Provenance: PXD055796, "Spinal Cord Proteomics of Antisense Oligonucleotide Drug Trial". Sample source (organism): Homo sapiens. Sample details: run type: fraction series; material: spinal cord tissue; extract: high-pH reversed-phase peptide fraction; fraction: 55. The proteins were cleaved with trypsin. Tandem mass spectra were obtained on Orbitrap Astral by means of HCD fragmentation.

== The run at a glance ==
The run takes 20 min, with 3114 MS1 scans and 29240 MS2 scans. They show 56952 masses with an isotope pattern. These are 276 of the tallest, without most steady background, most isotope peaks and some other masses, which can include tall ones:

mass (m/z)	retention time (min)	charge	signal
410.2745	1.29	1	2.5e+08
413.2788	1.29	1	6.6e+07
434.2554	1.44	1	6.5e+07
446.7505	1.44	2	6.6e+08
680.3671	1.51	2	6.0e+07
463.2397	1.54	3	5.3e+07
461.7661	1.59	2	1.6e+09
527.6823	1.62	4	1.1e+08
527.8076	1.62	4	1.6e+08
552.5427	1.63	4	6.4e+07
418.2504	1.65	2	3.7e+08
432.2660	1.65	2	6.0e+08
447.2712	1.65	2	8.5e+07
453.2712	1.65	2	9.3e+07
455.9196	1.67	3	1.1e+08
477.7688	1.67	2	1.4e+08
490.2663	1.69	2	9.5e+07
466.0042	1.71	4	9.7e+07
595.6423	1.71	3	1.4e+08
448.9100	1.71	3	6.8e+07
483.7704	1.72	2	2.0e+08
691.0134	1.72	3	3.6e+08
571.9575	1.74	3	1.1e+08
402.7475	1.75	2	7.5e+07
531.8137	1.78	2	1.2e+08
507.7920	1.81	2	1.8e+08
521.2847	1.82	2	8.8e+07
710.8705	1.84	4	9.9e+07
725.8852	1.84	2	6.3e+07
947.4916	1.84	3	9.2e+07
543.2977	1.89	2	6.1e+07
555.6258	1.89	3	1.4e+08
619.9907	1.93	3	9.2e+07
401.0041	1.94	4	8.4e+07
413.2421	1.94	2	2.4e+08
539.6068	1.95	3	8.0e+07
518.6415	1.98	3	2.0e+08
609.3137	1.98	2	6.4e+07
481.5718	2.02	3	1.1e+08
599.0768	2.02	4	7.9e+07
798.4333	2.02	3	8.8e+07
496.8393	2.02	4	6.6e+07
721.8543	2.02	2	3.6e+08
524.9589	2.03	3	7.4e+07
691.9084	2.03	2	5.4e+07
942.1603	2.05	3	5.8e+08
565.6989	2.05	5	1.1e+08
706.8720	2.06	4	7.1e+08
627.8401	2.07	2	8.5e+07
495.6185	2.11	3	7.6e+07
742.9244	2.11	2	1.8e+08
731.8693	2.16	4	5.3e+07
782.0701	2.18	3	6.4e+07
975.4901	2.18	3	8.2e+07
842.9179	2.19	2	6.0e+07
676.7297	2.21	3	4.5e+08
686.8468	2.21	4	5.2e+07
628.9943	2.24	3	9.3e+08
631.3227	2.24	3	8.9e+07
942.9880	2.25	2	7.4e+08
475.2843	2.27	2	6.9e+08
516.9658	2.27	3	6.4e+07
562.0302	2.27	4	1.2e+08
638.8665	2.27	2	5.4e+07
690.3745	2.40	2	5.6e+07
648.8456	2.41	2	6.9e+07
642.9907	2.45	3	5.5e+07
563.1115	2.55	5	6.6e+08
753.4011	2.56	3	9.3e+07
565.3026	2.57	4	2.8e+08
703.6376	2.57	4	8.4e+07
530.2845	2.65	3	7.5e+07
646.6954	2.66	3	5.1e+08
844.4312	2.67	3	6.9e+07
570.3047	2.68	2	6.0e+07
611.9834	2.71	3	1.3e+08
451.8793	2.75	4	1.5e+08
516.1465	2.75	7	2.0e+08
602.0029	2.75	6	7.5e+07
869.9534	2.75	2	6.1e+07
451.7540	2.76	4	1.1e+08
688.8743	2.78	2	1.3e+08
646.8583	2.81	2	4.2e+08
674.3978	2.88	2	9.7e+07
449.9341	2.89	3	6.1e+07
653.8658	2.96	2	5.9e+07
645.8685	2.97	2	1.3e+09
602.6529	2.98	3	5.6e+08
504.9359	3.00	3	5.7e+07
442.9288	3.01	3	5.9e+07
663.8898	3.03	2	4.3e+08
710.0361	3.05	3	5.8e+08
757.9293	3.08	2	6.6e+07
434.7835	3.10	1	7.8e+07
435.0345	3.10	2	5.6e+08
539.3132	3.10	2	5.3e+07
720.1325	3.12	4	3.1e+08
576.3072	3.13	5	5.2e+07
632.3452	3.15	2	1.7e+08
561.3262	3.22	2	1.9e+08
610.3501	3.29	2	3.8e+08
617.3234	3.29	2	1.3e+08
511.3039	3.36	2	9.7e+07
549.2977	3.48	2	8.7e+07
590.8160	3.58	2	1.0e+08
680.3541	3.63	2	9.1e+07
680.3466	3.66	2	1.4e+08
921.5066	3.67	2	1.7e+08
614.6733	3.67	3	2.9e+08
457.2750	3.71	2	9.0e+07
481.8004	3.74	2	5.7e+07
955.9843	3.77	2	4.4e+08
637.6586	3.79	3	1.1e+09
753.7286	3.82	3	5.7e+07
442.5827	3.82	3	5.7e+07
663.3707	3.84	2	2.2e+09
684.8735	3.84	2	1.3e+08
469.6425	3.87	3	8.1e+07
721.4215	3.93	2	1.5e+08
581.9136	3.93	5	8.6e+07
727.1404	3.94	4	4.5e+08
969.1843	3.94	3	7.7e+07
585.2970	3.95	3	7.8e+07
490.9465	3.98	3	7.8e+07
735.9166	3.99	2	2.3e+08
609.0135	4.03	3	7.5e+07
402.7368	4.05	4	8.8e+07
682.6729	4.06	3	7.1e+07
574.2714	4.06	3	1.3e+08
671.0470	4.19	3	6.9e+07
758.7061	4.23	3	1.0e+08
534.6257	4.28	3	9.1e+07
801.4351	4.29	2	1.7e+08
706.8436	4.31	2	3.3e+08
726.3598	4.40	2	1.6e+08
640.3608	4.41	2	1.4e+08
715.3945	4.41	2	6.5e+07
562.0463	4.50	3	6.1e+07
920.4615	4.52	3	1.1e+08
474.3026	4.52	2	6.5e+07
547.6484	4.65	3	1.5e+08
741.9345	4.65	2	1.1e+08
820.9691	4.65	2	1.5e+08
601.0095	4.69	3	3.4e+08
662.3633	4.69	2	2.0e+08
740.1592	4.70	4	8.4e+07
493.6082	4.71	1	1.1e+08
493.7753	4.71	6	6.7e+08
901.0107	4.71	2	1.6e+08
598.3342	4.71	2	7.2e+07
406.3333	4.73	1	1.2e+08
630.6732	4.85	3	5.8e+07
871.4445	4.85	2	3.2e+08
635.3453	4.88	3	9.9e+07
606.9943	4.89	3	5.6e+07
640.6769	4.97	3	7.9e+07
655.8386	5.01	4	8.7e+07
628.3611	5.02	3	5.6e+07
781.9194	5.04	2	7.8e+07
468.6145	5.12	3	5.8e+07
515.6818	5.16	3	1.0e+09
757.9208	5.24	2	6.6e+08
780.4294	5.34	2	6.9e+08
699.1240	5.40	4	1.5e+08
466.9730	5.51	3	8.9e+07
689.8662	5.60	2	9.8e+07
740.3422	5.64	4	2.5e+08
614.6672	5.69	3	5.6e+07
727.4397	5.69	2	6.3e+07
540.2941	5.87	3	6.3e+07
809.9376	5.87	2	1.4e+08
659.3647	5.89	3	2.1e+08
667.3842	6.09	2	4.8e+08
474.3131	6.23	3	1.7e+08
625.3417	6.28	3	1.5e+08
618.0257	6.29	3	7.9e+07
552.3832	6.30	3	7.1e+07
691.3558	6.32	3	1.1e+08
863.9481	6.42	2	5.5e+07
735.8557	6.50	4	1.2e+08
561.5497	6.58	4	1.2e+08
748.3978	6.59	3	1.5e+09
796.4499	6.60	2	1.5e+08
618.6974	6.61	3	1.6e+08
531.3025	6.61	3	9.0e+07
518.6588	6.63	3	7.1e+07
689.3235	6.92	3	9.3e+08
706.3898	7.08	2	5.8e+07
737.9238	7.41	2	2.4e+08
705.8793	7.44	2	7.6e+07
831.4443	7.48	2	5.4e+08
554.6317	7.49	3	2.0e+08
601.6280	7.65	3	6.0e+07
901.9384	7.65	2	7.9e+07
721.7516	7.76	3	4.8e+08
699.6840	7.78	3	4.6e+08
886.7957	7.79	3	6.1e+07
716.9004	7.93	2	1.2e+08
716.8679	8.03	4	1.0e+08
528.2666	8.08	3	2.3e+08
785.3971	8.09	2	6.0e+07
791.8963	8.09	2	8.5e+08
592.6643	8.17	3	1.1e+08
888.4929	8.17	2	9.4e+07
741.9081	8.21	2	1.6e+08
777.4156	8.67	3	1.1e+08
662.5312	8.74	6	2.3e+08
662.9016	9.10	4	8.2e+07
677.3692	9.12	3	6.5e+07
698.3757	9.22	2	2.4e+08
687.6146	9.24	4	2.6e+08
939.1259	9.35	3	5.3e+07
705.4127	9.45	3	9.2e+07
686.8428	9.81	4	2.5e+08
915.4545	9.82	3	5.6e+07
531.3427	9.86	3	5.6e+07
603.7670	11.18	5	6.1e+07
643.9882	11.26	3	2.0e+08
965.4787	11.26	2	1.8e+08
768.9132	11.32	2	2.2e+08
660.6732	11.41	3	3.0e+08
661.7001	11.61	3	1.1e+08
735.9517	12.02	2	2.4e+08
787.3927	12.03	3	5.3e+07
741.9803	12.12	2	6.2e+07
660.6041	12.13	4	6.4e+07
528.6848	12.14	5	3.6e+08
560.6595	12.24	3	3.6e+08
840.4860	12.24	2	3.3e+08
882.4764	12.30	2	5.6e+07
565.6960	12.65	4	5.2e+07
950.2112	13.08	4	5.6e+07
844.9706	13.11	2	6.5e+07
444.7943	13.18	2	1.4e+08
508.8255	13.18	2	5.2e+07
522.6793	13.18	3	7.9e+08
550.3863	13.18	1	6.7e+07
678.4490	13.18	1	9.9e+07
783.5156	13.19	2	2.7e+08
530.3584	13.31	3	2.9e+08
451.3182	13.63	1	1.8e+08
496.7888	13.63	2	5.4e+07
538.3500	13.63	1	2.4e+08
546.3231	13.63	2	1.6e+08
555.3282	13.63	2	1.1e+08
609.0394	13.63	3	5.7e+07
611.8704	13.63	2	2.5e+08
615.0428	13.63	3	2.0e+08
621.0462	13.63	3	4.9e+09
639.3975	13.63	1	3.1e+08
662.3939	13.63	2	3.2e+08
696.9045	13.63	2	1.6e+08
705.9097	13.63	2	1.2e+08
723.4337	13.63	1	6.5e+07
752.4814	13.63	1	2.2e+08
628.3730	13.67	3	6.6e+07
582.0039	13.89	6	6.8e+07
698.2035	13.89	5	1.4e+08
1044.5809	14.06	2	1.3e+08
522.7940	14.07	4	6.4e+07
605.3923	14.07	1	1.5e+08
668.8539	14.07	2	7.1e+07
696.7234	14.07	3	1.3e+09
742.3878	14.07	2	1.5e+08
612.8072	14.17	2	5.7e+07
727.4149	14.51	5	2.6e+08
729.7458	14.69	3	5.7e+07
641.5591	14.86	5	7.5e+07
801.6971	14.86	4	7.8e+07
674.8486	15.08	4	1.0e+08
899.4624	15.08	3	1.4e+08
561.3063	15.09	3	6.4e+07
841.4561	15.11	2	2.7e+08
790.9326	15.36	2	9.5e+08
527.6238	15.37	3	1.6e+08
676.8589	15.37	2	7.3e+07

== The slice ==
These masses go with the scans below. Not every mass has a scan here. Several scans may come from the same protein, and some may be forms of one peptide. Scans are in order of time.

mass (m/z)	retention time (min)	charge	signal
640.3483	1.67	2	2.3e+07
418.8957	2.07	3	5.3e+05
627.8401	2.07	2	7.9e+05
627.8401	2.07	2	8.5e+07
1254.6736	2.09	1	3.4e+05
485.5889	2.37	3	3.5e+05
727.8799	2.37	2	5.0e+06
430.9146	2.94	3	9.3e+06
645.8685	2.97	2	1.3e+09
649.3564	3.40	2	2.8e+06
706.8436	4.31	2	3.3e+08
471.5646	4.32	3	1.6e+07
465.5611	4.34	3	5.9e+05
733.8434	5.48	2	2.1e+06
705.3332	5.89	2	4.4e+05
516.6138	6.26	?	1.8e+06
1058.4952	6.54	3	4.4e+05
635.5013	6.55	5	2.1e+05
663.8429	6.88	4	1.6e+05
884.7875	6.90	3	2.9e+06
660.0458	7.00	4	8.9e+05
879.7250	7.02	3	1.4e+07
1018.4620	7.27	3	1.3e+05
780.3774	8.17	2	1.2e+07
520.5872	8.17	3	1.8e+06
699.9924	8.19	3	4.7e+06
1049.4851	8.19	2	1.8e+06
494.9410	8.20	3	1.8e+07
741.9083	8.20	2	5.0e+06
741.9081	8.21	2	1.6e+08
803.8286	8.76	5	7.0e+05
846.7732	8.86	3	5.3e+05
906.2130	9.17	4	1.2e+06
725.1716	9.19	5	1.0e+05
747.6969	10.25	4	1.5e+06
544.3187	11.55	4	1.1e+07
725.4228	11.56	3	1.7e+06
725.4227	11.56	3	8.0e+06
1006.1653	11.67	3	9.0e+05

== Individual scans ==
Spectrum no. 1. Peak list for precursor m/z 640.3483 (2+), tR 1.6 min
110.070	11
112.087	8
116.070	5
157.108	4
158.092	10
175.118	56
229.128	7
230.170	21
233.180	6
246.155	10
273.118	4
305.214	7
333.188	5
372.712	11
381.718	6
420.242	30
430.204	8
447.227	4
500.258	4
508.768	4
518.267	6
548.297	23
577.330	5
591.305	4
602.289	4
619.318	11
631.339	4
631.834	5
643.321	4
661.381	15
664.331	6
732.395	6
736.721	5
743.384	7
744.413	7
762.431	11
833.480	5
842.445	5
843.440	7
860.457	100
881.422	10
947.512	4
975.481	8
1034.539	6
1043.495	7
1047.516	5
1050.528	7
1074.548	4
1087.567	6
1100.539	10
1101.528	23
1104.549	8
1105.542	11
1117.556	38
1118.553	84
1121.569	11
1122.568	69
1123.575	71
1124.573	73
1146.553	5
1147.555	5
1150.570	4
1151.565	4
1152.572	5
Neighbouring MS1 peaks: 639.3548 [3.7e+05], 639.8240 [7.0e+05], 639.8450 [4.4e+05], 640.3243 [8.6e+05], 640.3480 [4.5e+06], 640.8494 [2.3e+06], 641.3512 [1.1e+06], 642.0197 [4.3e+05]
Assignments: y1 +R (175.118), y2 +A (246.155), y3 +S (333.188), y4 +N (447.227), y5 +A (518.267), y6 +T (619.318), y7 +L (732.395), y8 +Q (860.457), b1 +[+304.2071]-D (420.242), b2 +Q (548.297), b3 +L (661.381), b4 +T (762.431), b5 +A (833.480), b6 +N (947.512), b7 +S (1034.539), y1-H2O (157.108), y1-NH3 (158.092), y2-NH3 (229.128), y4-NH3 (430.204), y5-H2O (500.258), y6-NH3 (602.289), y8-H2O (842.445), y8-NH3 (843.440), b4-H2O (744.413), b8-H2O (1087.567), parent-H2O 2+ (631.339), parent-NH3 2+ (631.834), internal ANS (273.118), immonium R-NH3 (112.087), cleaved tag (305.214)
Sequence: [+304.2071]-DQLTANSAR
Conf.: very strong
Not ruled out: none
From: Glial fibrillary acidic protein (GFAP, P14136)

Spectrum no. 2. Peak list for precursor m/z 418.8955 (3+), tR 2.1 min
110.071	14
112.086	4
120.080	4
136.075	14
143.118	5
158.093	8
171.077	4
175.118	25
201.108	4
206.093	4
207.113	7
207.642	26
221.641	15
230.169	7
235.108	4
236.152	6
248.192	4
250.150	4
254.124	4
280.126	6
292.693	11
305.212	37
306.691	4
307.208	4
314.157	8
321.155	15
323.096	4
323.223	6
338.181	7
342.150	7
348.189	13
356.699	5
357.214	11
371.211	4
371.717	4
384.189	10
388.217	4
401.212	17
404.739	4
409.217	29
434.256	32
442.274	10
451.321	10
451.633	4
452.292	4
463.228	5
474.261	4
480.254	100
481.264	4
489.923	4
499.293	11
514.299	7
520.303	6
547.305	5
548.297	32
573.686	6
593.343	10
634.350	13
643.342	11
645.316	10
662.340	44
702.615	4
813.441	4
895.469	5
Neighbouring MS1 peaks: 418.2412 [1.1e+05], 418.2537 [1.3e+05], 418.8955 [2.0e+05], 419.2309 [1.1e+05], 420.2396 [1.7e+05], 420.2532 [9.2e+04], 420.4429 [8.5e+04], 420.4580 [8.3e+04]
Assignments: y1 +R (175.118), y2 +Y (338.181), y3 +A (409.217), y4 +A (480.254), y5 +L (593.343), b1 +[+304.2071]-E (434.256), b2 +N (548.297), b3 +N (662.340), y1-NH3 (158.093), y2-NH3 (321.155), y4-NH3 (463.228), b3-NH3 (645.316), a2 (520.303), a3 (634.350), internal AY-CO (207.113), internal AY (235.108), immonium R-NH3 (112.086), immonium Y (136.075), cleaved tag (305.212)
Sequence: [+304.2071]-ENNLAAYR
Conf.: very strong
Not ruled out: none
From: Glial fibrillary acidic protein (GFAP, P14136)

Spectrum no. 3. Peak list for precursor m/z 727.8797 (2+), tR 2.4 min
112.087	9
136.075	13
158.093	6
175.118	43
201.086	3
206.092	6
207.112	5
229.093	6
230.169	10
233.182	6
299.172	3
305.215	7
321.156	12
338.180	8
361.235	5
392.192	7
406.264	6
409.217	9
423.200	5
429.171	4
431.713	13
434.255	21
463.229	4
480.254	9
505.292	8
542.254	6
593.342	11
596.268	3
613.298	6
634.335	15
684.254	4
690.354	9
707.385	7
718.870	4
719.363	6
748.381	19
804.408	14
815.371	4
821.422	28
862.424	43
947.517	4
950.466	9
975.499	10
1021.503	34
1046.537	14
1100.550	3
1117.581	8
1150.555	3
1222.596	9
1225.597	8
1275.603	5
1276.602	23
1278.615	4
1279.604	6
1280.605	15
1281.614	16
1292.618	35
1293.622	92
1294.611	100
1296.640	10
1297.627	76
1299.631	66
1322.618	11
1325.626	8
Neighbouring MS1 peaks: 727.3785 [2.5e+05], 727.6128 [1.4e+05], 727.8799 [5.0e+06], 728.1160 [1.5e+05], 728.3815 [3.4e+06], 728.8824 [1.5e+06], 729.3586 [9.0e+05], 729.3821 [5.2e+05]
Against scan 2, the neutral mass is about 200.08 Da heavier. Recurring here: scan 2's b1, y1, y2, y3, y4 and y5. Shifted by that mass: that scan's b2 to 748.381 (b4 here), b3 to 862.424 (b5 here).
Assignments: y1 +R (175.118), y2 +Y (338.180), y3 +A (409.217), y4 +A (480.254), y5 +L (593.342), y6 +N (707.385), y7 +N (821.422), y8 +E (950.466), y9 +A (1021.503), b1 +[+304.2071]-E (434.255), b2 +A (505.292), b3 +E (634.335), b4 +N (748.381), b5 +N (862.424), b6 +L (975.499), b7 +A (1046.537), b8 +A (1117.581), y1-NH3 (158.093), y2-NH3 (321.156), y3-NH3 (392.192), y4-NH3 (463.229), y6-NH3 (690.354), y7-NH3 (804.408), b8-NH3 (1100.550), a1 (406.264), parent-H2O 2+ (718.870), parent-NH3 2+ (719.363), internal NLA (299.172), internal AENN (429.171), immonium R-NH3 (112.087), immonium Y (136.075), cleaved tag (305.215)
Sequence: [+304.2071]-EAENNLAAYR
Conf.: very strong
Not ruled out: none
From: Glial fibrillary acidic protein (GFAP, P14136)

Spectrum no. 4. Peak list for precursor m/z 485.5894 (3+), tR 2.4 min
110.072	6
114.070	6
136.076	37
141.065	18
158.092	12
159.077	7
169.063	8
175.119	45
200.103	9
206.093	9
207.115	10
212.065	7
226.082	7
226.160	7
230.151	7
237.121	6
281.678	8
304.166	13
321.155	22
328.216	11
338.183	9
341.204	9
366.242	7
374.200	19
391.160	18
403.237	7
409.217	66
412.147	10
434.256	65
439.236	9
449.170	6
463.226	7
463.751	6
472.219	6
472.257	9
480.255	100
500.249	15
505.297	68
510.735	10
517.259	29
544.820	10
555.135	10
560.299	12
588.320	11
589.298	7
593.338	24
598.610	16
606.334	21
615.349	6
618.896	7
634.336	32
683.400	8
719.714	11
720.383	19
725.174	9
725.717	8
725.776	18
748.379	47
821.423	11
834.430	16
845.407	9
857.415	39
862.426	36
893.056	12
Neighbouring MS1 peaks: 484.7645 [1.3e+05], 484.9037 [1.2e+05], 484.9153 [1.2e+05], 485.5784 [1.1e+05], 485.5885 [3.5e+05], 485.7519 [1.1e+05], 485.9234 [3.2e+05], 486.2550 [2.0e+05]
The same neutral mass as scan 3, at another charge and at about the same time. Shared peaks include that scan's b4, b5, y1, y2, y3, y4, y5 and y7.
Assignments: y1 +R (175.119), y2 +Y (338.183), y3 +A (409.217), y4 +A (480.255), y5 +L (593.338), y7 +NN (821.423), b1 +[+304.2071]-E (434.256), b2 +A (505.297), b3 +E (634.336), b4 +N (748.379), b5 +N (862.426), y1-NH3 (158.092), y2-NH3 (321.155), y4-NH3 (463.226), b5-NH3 (845.407), a3 (606.334), a4 (720.383), a5 (834.430), immonium Y (136.076)
Sequence: [+304.2071]-EAENNLAAYR
Conf.: very strong
Not ruled out: none
From: Glial fibrillary acidic protein (GFAP, P14136)

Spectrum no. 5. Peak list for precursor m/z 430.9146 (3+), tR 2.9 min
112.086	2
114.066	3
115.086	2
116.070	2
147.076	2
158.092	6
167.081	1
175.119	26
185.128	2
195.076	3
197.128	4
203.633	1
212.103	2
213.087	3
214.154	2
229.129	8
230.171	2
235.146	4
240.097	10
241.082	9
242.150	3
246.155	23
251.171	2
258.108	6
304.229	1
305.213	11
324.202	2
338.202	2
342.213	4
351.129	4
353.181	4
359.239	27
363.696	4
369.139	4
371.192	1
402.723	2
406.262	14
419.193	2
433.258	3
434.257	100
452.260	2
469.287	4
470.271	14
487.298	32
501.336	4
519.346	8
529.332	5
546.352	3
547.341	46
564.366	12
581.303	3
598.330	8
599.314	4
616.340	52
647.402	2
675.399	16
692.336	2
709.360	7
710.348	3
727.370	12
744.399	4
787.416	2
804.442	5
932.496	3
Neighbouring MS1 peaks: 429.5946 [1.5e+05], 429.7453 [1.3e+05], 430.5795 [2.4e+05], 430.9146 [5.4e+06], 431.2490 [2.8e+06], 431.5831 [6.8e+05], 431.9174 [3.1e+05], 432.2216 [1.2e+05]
Assignments: y1 +R (175.119), y2 +A (246.155), y3 +L (359.239), y4 +Q (487.298), y5 +E (616.340), y6 +Q (744.399), b1 +[+304.2071]-E (434.257), b2 +L (547.341), b3 +Q (675.399), b4 +E (804.442), b5 +Q (932.496), y1-NH3 (158.092), y2-NH3 (229.129), y3-NH3 (342.213), y4-H2O (469.287), y4-NH3 (470.271), y5-H2O (598.330), y5-NH3 (599.314), y6-NH3 (727.370), y6-H2O 2+ (363.696), b2-H2O (529.332), b4-NH3 (787.416), a1 (406.262), a2 (519.346), a3 (647.402), internal LA (185.128), internal LQ-CO (214.154), internal QE-H2O (240.097), internal LQ (242.150), internal QE (258.108), internal LQE-H2O (353.181), internal LQE (371.192), immonium R-NH3 (112.086), cleaved tag (305.213)
Sequence: [+304.2071]-ELQEQLAR
Conf.: very strong
Not ruled out: none
From: Glial fibrillary acidic protein (GFAP, P14136)

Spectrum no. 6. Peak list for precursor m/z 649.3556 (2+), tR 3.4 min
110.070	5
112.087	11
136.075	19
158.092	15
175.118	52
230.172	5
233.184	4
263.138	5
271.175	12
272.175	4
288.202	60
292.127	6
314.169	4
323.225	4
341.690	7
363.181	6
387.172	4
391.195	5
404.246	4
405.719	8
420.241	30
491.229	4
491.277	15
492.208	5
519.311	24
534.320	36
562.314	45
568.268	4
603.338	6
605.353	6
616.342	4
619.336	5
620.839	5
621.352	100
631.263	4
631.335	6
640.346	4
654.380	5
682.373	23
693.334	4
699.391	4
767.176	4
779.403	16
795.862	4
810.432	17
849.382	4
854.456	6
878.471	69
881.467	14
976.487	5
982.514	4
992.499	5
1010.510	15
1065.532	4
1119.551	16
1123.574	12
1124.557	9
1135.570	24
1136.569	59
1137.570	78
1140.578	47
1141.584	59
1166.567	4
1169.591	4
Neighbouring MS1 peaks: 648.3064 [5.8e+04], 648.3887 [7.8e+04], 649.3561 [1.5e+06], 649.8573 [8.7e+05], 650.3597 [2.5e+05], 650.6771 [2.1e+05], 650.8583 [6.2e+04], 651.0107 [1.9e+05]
Assignments: y1 +R (175.118), y2 +L (288.202), y5 +QAE (616.342), y6 +Y (779.403), y7 +V (878.471), b1 +[+304.2071]-D (420.241), b2 +V (519.311), b3 +Y (682.373), b4 +Q (810.432), b5 +A (881.467), b6 +E (1010.510), y1-NH3 (158.092), y2-NH3 (271.175), b6-H2O (992.499), a3 (654.380), a6 (982.514), parent-H2O 2+ (640.346), internal AEL (314.169), internal VYQ (391.195), internal YQAE (492.208), immonium R-NH3 (112.087), immonium Y (136.075)
Sequence: [+304.2071]-DVYQAELR
Conf.: very strong
Not ruled out: none
From: Glial fibrillary acidic protein (GFAP, P14136)

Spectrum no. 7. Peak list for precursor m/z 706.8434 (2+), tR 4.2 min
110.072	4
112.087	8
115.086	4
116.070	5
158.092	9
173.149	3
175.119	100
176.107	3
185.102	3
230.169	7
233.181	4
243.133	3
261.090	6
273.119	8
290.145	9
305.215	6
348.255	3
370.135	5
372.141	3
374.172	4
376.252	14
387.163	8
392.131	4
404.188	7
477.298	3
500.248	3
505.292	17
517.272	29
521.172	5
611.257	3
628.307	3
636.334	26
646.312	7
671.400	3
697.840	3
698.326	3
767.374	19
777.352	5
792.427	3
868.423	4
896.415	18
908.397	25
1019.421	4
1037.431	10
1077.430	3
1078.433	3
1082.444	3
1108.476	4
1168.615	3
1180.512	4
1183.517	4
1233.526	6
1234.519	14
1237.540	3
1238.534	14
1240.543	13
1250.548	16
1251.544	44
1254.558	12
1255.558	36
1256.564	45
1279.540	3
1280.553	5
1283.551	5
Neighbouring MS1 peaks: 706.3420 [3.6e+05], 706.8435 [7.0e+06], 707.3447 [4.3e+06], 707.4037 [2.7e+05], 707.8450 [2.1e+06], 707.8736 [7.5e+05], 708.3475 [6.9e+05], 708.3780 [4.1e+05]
Assignments: y1 +R (175.119), y2 +D (290.145), y3 +N (404.188), y4 +L (517.272), y5 +E (646.312), y6 +M (777.352), y7 +M (908.397), y8 +E (1037.431), b1 +[+304.2071]-A (376.252), b2 +E (505.292), b3 +M (636.334), b4 +M (767.374), b5 +E (896.415), y1-NH3 (158.092), y2-NH3 (273.119), y3-NH3 (387.163), y4-NH3 (500.248), y5-H2O (628.307), y8-H2O (1019.421), a1 (348.255), a2 (477.298), a5 (868.423), parent-H2O 2+ (697.840), parent-NH3 2+ (698.326), internal EL (243.133), internal EM (261.090), internal MEL (374.172), internal EMM (392.131), internal EMME (521.172), immonium R-NH3 (112.087), cleaved tag (305.215)
Sequence: [+304.2071]-AEMMELNDR
Conf.: very strong
Not ruled out: none
From: Glial fibrillary acidic protein (GFAP, P14136)

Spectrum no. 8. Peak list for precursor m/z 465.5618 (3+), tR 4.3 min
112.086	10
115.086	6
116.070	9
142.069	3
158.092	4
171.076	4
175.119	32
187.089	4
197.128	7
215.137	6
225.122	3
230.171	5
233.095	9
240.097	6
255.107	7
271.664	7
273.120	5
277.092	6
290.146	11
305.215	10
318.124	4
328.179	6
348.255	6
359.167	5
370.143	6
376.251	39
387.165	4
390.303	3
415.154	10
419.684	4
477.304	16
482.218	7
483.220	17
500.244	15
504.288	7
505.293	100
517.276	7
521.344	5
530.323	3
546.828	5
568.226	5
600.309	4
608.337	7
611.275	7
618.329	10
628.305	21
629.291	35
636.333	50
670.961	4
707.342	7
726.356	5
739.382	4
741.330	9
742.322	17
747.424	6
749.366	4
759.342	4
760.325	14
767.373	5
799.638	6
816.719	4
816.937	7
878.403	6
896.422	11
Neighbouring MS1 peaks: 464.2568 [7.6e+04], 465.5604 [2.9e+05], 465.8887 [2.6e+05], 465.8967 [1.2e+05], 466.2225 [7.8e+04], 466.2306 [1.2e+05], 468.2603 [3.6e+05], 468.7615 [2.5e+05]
Against scan 7, the neutral mass is about 18.01 Da lighter. The peaks in common include that scan's b1, b2, b3, b4, y1, y2 and y4. Moved by the same mass: that scan's b5 to 878.403, y5 to 628.305, y6 to 759.342.
Assignments: y1 +R (175.119), y2 +D (290.146), y4 +LN (517.276), y5 +E[-18.0106] (628.305), y6 +M (759.342), b1 +[+304.2071]-A (376.251), b2 +E (505.293), b3 +M (636.333), b4 +M (767.373), b5 +E[-18.0106] (878.403), y1-NH3 (158.092), y2-NH3 (273.120), y3-NH3 (387.165), y4-NH3 (500.244), y5-NH3 (611.275), y6-H2O (741.330), y6-NH3 (742.322), b3-H2O (618.329), b4-H2O (749.366), a1 (348.255), a3 (608.337), a4 (739.382), internal E[-18.0106]L-CO (197.128), internal E[-18.0106]L (225.122), immonium R-NH3 (112.086), cleaved tag (305.215)
Sequence: [+304.2071]-AEMME[-18.0106]LNDR
Conf.: strong
Not ruled out: none
From: Glial fibrillary acidic protein (GFAP, P14136)

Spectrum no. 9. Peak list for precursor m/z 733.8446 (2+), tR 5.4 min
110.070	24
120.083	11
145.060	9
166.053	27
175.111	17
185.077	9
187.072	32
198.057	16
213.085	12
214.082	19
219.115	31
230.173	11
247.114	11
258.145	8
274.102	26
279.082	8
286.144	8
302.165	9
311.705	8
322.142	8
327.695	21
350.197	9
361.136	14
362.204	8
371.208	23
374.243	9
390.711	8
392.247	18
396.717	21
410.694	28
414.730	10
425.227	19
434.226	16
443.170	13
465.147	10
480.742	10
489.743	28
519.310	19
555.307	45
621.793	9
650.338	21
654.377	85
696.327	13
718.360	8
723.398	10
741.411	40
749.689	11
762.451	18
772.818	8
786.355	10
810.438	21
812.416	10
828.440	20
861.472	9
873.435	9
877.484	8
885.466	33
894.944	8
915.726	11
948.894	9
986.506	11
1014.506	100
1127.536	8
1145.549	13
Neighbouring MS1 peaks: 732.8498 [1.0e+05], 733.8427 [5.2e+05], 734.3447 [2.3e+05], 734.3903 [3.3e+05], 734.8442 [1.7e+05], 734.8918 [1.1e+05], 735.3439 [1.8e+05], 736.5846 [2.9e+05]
Assignments: y2 +VG (175.111), y3 +M[+15.9949] (322.142), b1 +[+304.2071]-S (392.247), b2 +Y (555.307), b3 +V (654.377), b4 +S (741.411), b5 +S (828.440), b6 +G (885.466), b7 +E (1014.506), b8 +M (1145.549), y3-CH4SO (258.145), b4-H2O (723.398), b5-H2O (810.438), b8-H2O (1127.536), a7 (986.506), internal SGE (274.102), internal SSGE (361.136), internal GEMM[+15.9949] (465.147)
Sequence: [+304.2071]-SYVSSGEMM[+15.9949]VG
Conf.: very strong
Not ruled out: none
From: Glial fibrillary acidic protein (GFAP, P14136)

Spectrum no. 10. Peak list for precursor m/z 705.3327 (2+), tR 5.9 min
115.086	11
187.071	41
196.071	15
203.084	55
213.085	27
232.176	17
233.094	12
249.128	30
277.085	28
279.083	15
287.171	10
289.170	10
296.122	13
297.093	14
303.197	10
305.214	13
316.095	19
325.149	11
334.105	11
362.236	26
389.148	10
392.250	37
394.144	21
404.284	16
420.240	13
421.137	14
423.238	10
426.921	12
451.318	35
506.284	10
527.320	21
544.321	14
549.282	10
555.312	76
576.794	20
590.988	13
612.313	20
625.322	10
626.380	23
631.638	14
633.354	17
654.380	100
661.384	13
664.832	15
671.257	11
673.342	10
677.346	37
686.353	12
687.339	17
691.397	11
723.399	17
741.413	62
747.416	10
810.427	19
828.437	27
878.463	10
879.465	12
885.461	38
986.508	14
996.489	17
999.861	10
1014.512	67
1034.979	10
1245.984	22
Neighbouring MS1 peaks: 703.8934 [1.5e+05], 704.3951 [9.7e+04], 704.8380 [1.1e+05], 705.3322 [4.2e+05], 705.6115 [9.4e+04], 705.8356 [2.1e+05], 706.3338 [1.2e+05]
Against scan 9, this peptide measures about 57.02 Da lighter. Recurring here: scan 9's b1, b2, b3, b4, b5, b6 and b7.
Assignments: y2 +MV (249.128), b1 +[+304.2071]-S (392.250), b2 +Y (555.312), b3 +V (654.380), b4 +S (741.413), b5 +S (828.437), b6 +G (885.461), b7 +E (1014.512), b4-H2O (723.399), b5-H2O (810.427), a2 (527.320), a3 (626.380), parent-CH4SO 2+ (673.342), cleaved tag (305.214)
Sequence: [+304.2071]-SYVSSGEM[+15.9949]MV
Conf.: strong
Not ruled out: [+304.2071]-SYVSSGEMM[+15.9949]V, very weak
From: Glial fibrillary acidic protein (GFAP, P14136)

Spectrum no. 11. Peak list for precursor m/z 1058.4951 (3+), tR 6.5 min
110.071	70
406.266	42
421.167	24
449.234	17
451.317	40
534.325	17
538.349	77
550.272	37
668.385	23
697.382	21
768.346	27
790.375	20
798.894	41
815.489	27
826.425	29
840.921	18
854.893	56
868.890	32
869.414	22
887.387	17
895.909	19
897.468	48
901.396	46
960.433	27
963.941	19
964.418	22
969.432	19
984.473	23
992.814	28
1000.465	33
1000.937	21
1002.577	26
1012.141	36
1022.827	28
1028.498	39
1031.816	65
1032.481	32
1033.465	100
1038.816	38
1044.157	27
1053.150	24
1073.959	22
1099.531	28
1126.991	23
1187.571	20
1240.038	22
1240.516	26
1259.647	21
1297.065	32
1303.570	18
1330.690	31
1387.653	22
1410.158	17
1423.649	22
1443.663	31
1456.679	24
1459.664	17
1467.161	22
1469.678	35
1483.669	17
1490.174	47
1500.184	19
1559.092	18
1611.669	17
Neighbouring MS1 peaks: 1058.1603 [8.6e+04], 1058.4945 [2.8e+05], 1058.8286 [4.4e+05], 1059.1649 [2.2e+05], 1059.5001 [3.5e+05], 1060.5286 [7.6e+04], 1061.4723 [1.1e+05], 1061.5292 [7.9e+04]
Assignments: y1 +K[+304.2071] (451.317), y2 +S (538.349), b1 +[+304.2071]-T (406.266), b2 +Q (534.325), b3 +Y (697.382), b4 +E (826.425), b5 +A (897.468), b6 +M (1028.498), b7 +A (1099.531), b13 2+ (901.396), b18 2+ (1240.516), internal QYE (421.167), immonium H (110.071)
Sequence: [+304.2071]-TQYEAMASSN[+0.9840]M[+15.9949]HEAEEWYRSK[+304.2071]
Conf.: moderate
Not ruled out: [+304.2071]-TQYEAMASSNM[+15.9949]HEAEEWYR[+0.9840]SK[+304.2071], very weak
From: Glial fibrillary acidic protein (GFAP, P14136), if the peptide is right

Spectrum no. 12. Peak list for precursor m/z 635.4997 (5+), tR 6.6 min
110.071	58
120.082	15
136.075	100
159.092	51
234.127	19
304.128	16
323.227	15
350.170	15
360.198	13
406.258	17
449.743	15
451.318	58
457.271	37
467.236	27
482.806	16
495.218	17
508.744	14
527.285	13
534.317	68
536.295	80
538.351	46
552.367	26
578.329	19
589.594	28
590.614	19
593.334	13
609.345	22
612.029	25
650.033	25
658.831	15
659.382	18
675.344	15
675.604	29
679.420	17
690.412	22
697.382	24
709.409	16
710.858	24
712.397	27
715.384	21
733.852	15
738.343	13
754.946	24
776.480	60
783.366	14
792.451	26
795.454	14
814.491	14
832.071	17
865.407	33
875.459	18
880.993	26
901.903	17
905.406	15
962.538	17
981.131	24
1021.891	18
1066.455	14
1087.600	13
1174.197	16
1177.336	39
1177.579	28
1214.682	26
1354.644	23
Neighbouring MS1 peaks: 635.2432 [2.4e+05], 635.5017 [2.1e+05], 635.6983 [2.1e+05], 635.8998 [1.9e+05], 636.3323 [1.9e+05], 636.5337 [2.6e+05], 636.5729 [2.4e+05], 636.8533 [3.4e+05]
Assignments: no ion series assigned
Sequence: none found

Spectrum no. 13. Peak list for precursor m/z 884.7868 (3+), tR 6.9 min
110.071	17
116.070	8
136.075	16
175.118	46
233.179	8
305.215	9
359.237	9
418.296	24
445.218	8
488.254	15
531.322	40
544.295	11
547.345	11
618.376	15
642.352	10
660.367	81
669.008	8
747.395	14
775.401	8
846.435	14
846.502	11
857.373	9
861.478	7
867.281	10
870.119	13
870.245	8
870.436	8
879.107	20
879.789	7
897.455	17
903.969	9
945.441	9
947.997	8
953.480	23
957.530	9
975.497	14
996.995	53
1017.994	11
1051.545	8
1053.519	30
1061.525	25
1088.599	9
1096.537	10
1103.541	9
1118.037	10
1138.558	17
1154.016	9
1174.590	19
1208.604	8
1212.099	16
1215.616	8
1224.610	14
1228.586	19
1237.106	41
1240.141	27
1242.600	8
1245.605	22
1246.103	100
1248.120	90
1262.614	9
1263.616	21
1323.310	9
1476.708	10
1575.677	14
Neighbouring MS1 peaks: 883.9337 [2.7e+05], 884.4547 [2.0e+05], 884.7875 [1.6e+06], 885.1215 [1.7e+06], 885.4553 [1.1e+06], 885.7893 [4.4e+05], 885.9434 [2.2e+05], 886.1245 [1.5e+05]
Assignments: y1 +R (175.118), y3 +LA (359.237), y5 +AT (531.322), y6 +E (660.367), y7 +D (775.401), y8 +A (846.435), y10 +QE (1103.541), y17 2+ (953.480), y18 2+ +E (1017.994), y19 2+ +A (1053.519), y20 2+ +E (1118.037), b1 +[+304.2071]-L (418.296), b2 +E (547.345), b3 +A (618.376), b5 +EN (861.478), b6 +N (975.497), b7 +L (1088.599), b13 2+ (903.969), b15 2+ +AD (996.995), b16 2+ +E (1061.525), y6-H2O (642.352), y11-NH3 (1242.600), y13-NH3 (1476.708), b18-H2O 2+ (1138.558), parent-NH3 3+ (879.107), immonium Y (136.075), cleaved tag (305.215)
Sequence: [+304.2071]-LEAENNLAAYRQEADEATLAR
Conf.: very strong
Not ruled out: none
From: Glial fibrillary acidic protein (GFAP, P14136)

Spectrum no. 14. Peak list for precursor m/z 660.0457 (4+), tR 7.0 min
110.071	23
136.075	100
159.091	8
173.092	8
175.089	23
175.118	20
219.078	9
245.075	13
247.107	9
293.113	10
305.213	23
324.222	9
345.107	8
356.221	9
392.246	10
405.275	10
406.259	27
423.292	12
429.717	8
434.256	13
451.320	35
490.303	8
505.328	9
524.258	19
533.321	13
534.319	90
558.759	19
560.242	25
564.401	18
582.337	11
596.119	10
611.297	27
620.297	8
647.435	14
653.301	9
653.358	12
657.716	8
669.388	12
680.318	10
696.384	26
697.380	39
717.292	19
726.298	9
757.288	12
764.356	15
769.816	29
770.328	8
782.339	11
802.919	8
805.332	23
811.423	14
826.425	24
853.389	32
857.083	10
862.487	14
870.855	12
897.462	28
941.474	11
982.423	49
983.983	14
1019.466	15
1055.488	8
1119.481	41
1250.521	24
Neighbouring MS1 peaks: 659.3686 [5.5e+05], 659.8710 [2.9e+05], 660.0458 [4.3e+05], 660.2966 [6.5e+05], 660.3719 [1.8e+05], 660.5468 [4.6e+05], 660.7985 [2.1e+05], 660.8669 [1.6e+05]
Assignments: y1 +R (175.118), y3 +WY (524.258), y4 +E (653.301), y5 +E (782.339), y6 +A (853.389), y7 +E (982.423), y8 +H (1119.481), y8 2+ (560.242), y9 +M (1250.521), y11 2+ +SN (726.298), y12 2+ +S (769.816), y13 2+ +A (805.332), y14 2+ +M (870.855), b1 +[+304.2071]-T (406.259), b2 +Q (534.319), b3 +Y (697.380), b4 +E (826.425), b5 +A (897.462), y11-H2O 2+ (717.292), a3 (669.388), internal YE (293.113), immonium H (110.071), immonium Y (136.075), immonium W (159.091), cleaved tag (305.213)
Sequence: [+304.2071]-TQYEAMASSNMHEAEEWYR
Conf.: very strong
Not ruled out: none
From: Glial fibrillary acidic protein (GFAP, P14136)

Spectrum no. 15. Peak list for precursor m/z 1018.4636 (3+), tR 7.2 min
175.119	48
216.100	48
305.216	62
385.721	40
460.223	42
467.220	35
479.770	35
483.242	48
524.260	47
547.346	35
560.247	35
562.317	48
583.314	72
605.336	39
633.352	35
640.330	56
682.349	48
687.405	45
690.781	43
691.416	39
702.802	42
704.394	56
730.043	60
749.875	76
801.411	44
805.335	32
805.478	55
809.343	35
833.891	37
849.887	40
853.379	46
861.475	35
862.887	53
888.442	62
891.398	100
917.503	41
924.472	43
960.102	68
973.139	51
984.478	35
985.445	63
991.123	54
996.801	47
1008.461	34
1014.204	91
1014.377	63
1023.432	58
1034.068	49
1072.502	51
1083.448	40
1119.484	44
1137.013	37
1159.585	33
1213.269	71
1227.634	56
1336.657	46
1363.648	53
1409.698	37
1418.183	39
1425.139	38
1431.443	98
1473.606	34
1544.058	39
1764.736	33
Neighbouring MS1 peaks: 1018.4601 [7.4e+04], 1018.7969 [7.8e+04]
Assignments: y1 +R (175.119), y3 +WY (524.260), y6 +AEE (853.379), y8 +HE (1119.484), y8 2+ (560.247), y13 2+ (805.335), b2 +[+304.2071]-EI (547.346), cleaved tag (305.216)
Sequence: [+304.2071]-EIRTQYEAM[+15.9949]ASSNMHEAEEWYR at M+2
Conf.: very weak
Not ruled out: none
From: Glial fibrillary acidic protein (GFAP, P14136), if the peptide is right

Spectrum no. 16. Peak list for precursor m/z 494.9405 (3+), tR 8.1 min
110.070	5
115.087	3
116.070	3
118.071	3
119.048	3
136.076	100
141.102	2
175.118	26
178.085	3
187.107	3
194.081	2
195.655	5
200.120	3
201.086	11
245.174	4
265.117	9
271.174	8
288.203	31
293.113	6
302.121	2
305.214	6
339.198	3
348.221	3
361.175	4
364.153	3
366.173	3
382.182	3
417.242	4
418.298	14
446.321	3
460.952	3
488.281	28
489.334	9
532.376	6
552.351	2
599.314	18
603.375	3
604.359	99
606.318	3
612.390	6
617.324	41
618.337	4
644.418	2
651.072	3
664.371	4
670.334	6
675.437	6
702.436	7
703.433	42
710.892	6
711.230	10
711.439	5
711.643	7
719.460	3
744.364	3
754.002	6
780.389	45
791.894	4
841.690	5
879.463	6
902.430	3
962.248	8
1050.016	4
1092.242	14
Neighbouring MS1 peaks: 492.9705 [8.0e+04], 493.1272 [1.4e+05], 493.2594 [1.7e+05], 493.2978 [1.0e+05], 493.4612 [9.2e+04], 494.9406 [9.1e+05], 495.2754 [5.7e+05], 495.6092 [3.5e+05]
Assignments: y1 +R (175.118), y2 +L (288.203), y3 +E (417.242), y4 +A (488.281), y5 +Q[+0.9840] (617.324), y6 +Y (780.389), y7 +V (879.463), b1 +[+304.2071]-L (418.298), b2 +A (489.334), b3 +D (604.359), b4 +V (703.433), y2-NH3 (271.174), y3-H2O 2+ (200.120), y5-H2O (599.314), y6-NH3 2+ (382.182), a4 (675.437), internal Q[+0.9840]A (201.086), internal YQ[+0.9840]-CO (265.117), internal YQ[+0.9840] (293.113), immonium Y (136.076), cleaved tag (305.214)
Sequence: [+304.2071]-LADVYQ[+0.9840]AELR
Conf.: very strong
Not ruled out: none
From: Glial fibrillary acidic protein (GFAP, P14136)

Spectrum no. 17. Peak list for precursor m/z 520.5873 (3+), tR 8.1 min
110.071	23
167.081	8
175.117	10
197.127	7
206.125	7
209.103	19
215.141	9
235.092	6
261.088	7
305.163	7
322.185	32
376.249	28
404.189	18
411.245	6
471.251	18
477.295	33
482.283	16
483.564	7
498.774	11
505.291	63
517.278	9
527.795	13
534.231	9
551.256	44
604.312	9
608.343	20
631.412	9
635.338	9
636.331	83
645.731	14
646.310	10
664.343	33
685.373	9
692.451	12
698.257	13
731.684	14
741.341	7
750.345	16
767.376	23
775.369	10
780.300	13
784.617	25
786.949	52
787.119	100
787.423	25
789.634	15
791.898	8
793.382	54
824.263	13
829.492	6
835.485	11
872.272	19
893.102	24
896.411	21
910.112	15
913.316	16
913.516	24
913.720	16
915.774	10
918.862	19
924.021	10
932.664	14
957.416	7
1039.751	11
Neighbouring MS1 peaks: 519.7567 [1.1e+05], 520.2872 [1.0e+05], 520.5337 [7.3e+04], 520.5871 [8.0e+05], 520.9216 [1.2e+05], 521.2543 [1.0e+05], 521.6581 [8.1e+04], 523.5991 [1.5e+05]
Compared with scan 7, this peptide measures about 147.07 Da heavier. Shared peaks include scan 7's b1, b2, b3, b4 and b5. Moved by the same mass: scan 7's y1 to 322.185 (y2 here), y3 to 551.256 (y4 here), y4 to 664.343 (y5 here), y5 to 793.382 (y6 here).
Assignments: y2 +RF (322.185), y4 +ND (551.256), y5 +L (664.343), y6 +E (793.382), b1 +[+304.2071]-A (376.249), b2 +E (505.291), b3 +M (636.331), b4 +M (767.376), b5 +E (896.411), y2-NH3 (305.163), y4-NH3 (534.231), y6-H2O (775.369), a2 (477.295), a3 (608.343)
Sequence: [+304.2071]-AEMMELNDRF
Conf.: very strong
Not ruled out: none
From: Glial fibrillary acidic protein (GFAP, P14136)

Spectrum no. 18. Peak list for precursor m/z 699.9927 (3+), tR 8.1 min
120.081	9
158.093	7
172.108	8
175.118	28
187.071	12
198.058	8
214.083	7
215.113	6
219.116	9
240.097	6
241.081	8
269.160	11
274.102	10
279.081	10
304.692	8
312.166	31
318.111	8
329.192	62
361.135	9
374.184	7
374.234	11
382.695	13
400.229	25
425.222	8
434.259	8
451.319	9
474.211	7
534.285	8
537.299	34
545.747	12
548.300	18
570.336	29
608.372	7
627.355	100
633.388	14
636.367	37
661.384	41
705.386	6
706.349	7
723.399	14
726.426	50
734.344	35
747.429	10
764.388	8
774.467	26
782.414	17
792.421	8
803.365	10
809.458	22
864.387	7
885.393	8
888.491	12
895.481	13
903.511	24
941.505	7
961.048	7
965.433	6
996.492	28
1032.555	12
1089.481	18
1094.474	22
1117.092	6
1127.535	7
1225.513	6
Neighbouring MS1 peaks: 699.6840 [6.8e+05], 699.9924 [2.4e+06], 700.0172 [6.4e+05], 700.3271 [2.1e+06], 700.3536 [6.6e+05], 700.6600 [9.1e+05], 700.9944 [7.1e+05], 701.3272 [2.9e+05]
Assignments: y1 +R (175.118), y3 +PG (329.192), y4 +A (400.229), y6 +GL (570.336), y7 +G (627.355), y8 +V (726.426), b3 +[+304.2071]-S[+79.9663]YV (734.344), b6 +SSG (965.433), b7 +E (1094.474), b8 +M (1225.513), y1-NH3 (158.093), y2-NH3 (215.113), y3-NH3 (312.166), y9-CH4SO (809.458), b2-H3PO4 (537.299), b3-H3PO4 (636.367), b4-H3PO4 (723.399), b4-H2O (803.365), b7-H3PO4 (996.492), b8-H3PO4 (1127.535), a3 (706.349), internal GE (187.071), internal SGE (274.102), internal MM[+15.9949] (279.081), internal GEM (318.111), internal SSGE (361.135)
Sequence: [+304.2071]-S[+79.9663]YVSSGEMM[+15.9949]VGGLAPGR
Conf.: very strong
Not ruled out: none
From: Glial fibrillary acidic protein (GFAP, P14136)

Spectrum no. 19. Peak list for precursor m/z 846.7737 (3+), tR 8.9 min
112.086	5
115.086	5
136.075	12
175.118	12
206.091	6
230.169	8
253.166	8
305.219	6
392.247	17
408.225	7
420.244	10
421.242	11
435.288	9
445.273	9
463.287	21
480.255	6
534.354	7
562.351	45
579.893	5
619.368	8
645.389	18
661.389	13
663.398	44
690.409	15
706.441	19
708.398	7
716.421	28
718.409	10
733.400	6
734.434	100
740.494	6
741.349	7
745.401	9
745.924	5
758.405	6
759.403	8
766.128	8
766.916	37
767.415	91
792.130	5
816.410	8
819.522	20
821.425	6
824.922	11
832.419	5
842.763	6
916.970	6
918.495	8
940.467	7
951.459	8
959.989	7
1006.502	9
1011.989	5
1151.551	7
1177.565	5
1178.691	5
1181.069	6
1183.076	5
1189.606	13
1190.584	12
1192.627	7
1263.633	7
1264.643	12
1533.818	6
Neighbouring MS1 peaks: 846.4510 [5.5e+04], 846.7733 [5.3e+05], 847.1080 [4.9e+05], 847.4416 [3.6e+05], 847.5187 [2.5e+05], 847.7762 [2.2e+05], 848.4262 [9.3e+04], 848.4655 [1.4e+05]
Assignments: no ion series assigned
Sequence: no confident match

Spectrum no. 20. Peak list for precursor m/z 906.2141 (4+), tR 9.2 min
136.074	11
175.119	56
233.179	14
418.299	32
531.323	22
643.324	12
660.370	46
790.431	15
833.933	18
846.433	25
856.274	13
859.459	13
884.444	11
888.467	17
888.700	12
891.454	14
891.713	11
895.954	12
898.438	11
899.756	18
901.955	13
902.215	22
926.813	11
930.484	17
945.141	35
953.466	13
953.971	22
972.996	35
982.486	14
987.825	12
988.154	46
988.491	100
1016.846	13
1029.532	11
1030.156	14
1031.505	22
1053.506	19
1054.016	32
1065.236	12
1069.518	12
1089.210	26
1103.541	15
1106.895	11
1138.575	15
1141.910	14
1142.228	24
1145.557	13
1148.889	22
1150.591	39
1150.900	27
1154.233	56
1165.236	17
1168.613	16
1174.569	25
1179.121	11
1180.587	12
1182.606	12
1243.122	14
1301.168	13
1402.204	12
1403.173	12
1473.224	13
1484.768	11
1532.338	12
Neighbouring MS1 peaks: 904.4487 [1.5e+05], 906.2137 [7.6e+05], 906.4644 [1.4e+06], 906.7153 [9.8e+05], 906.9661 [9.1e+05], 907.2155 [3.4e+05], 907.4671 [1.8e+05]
Compared with scan 13, this peptide measures about 969.49 Da heavier. Shared peaks include scan 13's b1, y1, y5, y6, y8, y10, y17 2+ and y19 2+.
Assignments: y1 +R (175.119), y5 (531.323), y6 +E (660.370), y8 +AD (846.433), y10 +QE (1103.541), y17 2+ (953.466), y19 2+ +AE (1053.506), y21 2+ +LE (1174.569), y26 3+ (987.825), b1 +[+304.2071]-L (418.299), b4 +QDE (790.431), b14 2+ (972.996), b15 2+ +L (1029.532), b23 3+ (988.154), b6-NH3 (988.491), b23-NH3 2+ (1473.224), parent-NH3 4+ (901.955), immonium Y (136.074), y17 2+ isotope (953.971), y19 2+ isotope (1054.016)
Sequence: [+304.2071]-LQDETNLRLEAENNLAAYRQEADEATLAR
Conf.: strong
Not ruled out: none
From: Glial fibrillary acidic protein (GFAP, P14136)

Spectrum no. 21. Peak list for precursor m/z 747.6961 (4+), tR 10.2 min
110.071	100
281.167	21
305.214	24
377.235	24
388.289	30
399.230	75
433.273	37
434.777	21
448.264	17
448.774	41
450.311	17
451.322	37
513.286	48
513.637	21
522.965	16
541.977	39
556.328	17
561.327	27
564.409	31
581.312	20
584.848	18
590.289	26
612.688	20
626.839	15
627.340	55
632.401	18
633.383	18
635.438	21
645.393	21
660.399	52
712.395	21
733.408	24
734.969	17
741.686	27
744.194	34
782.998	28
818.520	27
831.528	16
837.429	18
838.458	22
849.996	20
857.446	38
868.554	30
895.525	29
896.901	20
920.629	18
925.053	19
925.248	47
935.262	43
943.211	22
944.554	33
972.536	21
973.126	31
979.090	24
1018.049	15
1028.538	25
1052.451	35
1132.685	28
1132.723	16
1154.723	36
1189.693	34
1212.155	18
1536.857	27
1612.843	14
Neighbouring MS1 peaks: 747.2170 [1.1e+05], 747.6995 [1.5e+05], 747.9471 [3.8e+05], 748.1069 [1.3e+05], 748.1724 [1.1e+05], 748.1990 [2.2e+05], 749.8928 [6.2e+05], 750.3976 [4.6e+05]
Assignments: y1 +K[+304.2071] (451.322), y2 +L (564.409), y3 +A (635.438), y8 (1132.685), y9 2+ +K[+304.2071] (782.998), y10 2+ +A (818.520), b1 +[+304.2071]-Q (433.273), b2 +Q (561.327), b3 +V (660.399), b4 2+ +H (399.230), b5 2+ +V (448.774), b6 2+ +E (513.286), b8 2+ +LD (627.340), b10 2+ +VA (712.395), a3 (632.401), immonium H (110.071), cleaved tag (305.214)
Sequence: [+304.2071]-QQVHVELDVAK[+304.2071]PDLTAALK[+304.2071]
Conf.: very strong
Not ruled out: none
From: Glial fibrillary acidic protein (GFAP, P14136)

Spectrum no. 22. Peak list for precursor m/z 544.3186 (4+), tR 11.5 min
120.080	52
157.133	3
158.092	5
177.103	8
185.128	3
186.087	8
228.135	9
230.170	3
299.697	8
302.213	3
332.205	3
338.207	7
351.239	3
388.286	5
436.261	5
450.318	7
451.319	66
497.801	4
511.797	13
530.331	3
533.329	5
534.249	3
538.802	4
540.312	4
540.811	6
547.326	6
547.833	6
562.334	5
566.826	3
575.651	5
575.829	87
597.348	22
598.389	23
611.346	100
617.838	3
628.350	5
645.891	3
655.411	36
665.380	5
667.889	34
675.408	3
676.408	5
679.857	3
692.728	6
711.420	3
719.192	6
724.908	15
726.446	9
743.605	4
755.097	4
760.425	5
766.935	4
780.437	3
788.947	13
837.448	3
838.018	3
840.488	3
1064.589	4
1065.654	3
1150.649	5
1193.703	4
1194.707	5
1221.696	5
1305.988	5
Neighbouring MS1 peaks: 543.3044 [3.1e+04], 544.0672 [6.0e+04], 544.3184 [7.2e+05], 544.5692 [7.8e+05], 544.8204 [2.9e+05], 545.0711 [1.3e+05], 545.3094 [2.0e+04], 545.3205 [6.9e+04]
Assignments: y1 +K[+304.2071] (451.319), y2 +F (598.389), y2 2+ (299.697), y3 +G (655.411), y4 +A (726.446), y5 +N (840.488), b3 +[+304.2071]-RVD (675.408), b3 2+ (338.207), b6 2+ +FSL (511.797), b7 2+ +A (547.326), b8 +G (1150.649), b8 2+ (575.829), b9 +A (1221.696), b9 2+ (611.346), b10 2+ +L (667.889), b11 2+ +N (724.908), b12 2+ +A (760.425), b13 2+ +G (788.947), y8-NH3 (1064.589), b7-NH3 2+ (538.802), b8-H2O 2+ (566.826), b13-NH3 2+ (780.437), internal LA-CO (157.133), internal NA-CO (158.092), internal LA (185.128), internal NA (186.087), internal LN (228.135), immonium F (120.080), b7 2+ isotope (547.833)
Sequence: [+304.2071]-RVDFSLAGALNAGFK[+304.2071]
Conf.: very strong
Not ruled out: none
From: Glial fibrillary acidic protein (GFAP, P14136)

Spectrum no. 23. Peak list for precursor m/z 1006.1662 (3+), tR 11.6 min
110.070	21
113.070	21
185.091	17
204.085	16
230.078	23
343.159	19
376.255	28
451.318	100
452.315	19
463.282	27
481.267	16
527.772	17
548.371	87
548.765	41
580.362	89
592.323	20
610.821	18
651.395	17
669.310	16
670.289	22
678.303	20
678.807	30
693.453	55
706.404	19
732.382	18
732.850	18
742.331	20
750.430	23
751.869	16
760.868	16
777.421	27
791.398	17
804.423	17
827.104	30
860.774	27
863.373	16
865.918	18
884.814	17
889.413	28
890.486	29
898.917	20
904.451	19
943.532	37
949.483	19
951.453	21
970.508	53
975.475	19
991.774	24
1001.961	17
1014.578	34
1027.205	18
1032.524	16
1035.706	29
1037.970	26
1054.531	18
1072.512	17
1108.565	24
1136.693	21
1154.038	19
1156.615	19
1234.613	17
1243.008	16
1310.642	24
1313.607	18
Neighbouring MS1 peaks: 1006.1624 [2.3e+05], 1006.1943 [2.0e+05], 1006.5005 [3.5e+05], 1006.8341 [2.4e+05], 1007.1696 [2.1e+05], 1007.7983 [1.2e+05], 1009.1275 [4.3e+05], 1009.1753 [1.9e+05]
Assignments: y1 +K[+304.2071] (451.318), y2 +E (580.362), y3 +I (693.453), y5 +SY (943.532), y6 +A (1014.578), b1 +[+304.2071]-A (376.255), b2 +S (463.282), b3 +E (592.323), b9-H2O 2+ (669.310)
Sequence: [+304.2071]-ASERAEM[+15.9949]MELN[+0.9840]DRFASYIEK[+304.2071] at M+1
Conf.: very weak
Not ruled out: [+304.2071]-ASERAEMM[+15.9949]ELNDRFASYIEK[+304.2071] at M+2, very weak; [+304.2071]-ASERAEM[+15.9949]MELNDRFASYIEK[+304.2071] at M+2, very weak
From: Glial fibrillary acidic protein (GFAP, P14136), if the peptide is right

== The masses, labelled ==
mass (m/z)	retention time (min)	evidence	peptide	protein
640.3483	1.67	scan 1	[+304.2071]-DQLTANSAR	GFAP
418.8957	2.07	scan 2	[+304.2071]-ENNLAAYR	GFAP
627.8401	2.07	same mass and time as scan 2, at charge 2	[+304.2071]-ENNLAAYR	GFAP
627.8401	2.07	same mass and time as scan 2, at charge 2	[+304.2071]-ENNLAAYR	GFAP
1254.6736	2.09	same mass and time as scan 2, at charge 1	[+304.2071]-ENNLAAYR	GFAP
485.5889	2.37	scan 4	[+304.2071]-EAENNLAAYR	GFAP
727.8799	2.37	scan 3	[+304.2071]-EAENNLAAYR	GFAP
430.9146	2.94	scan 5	[+304.2071]-ELQEQLAR	GFAP
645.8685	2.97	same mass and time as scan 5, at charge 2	[+304.2071]-ELQEQLAR	GFAP
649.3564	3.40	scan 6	[+304.2071]-DVYQAELR	GFAP
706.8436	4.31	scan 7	[+304.2071]-AEMMELNDR	GFAP
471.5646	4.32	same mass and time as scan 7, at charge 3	[+304.2071]-AEMMELNDR	GFAP
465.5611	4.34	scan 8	[+304.2071]-AEMME[-18.0106]LNDR	GFAP
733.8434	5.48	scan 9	[+304.2071]-SYVSSGEMM[+15.9949]VG	GFAP
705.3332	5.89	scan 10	[+304.2071]-SYVSSGEM[+15.9949]MV (site uncertain)	GFAP
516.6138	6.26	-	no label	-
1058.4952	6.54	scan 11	[+304.2071]-TQYEAMASSN[+0.9840]M[+15.9949]HEAEEWYRSK[+304.2071] (uncertain)	GFAP, if the peptide is right
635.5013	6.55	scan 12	no label	-
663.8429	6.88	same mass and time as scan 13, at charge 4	[+304.2071]-LEAENNLAAYRQEADEATLAR	GFAP
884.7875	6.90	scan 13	[+304.2071]-LEAENNLAAYRQEADEATLAR	GFAP
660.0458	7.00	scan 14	[+304.2071]-TQYEAMASSNMHEAEEWYR	GFAP
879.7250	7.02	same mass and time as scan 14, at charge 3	[+304.2071]-TQYEAMASSNMHEAEEWYR	GFAP
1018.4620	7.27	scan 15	[+304.2071]-EIRTQYEAM[+15.9949]ASSNMHEAEEWYR at M+2 (only a guess)	GFAP, if the peptide is right
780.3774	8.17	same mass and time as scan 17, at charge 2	[+304.2071]-AEMMELNDRF	GFAP
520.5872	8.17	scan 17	[+304.2071]-AEMMELNDRF	GFAP
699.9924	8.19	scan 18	[+304.2071]-S[+79.9663]YVSSGEMM[+15.9949]VGGLAPGR	GFAP
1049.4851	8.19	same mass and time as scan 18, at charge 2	[+304.2071]-S[+79.9663]YVSSGEMM[+15.9949]VGGLAPGR	GFAP
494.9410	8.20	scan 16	[+304.2071]-LADVYQ[+0.9840]AELR	GFAP
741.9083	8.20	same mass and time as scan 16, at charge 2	[+304.2071]-LADVYQ[+0.9840]AELR	GFAP
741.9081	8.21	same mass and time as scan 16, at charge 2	[+304.2071]-LADVYQ[+0.9840]AELR	GFAP
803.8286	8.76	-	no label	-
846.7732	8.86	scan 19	no label	-
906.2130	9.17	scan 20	[+304.2071]-LQDETNLRLEAENNLAAYRQEADEATLAR	GFAP
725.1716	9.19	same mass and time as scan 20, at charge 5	[+304.2071]-LQDETNLRLEAENNLAAYRQEADEATLAR	GFAP
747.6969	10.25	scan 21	[+304.2071]-QQVHVELDVAK[+304.2071]PDLTAALK[+304.2071]	GFAP
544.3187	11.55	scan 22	[+304.2071]-RVDFSLAGALNAGFK[+304.2071]	GFAP
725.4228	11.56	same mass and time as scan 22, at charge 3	[+304.2071]-RVDFSLAGALNAGFK[+304.2071]	GFAP
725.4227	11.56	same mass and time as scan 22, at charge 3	[+304.2071]-RVDFSLAGALNAGFK[+304.2071]	GFAP
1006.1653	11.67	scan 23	[+304.2071]-ASERAEM[+15.9949]MELN[+0.9840]DRFASYIEK[+304.2071] at M+1 (only a guess)	GFAP, if the peptide is right

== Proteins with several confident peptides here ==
- Scans 1, 2, 3, 4, 5, 6, 7, 8, 9, 10, 13, 14, 16, 17, 18, 20, 21 and 22: 16 peptides of Glial fibrillary acidic protein (GFAP, P14136). These scans cover residues 13-29, 49-63, 71-80, 112-121, 128-136, 155-183, 210-236 and 240-258 of its 432 residues. Scans 11, 15 and 23 may belong here too.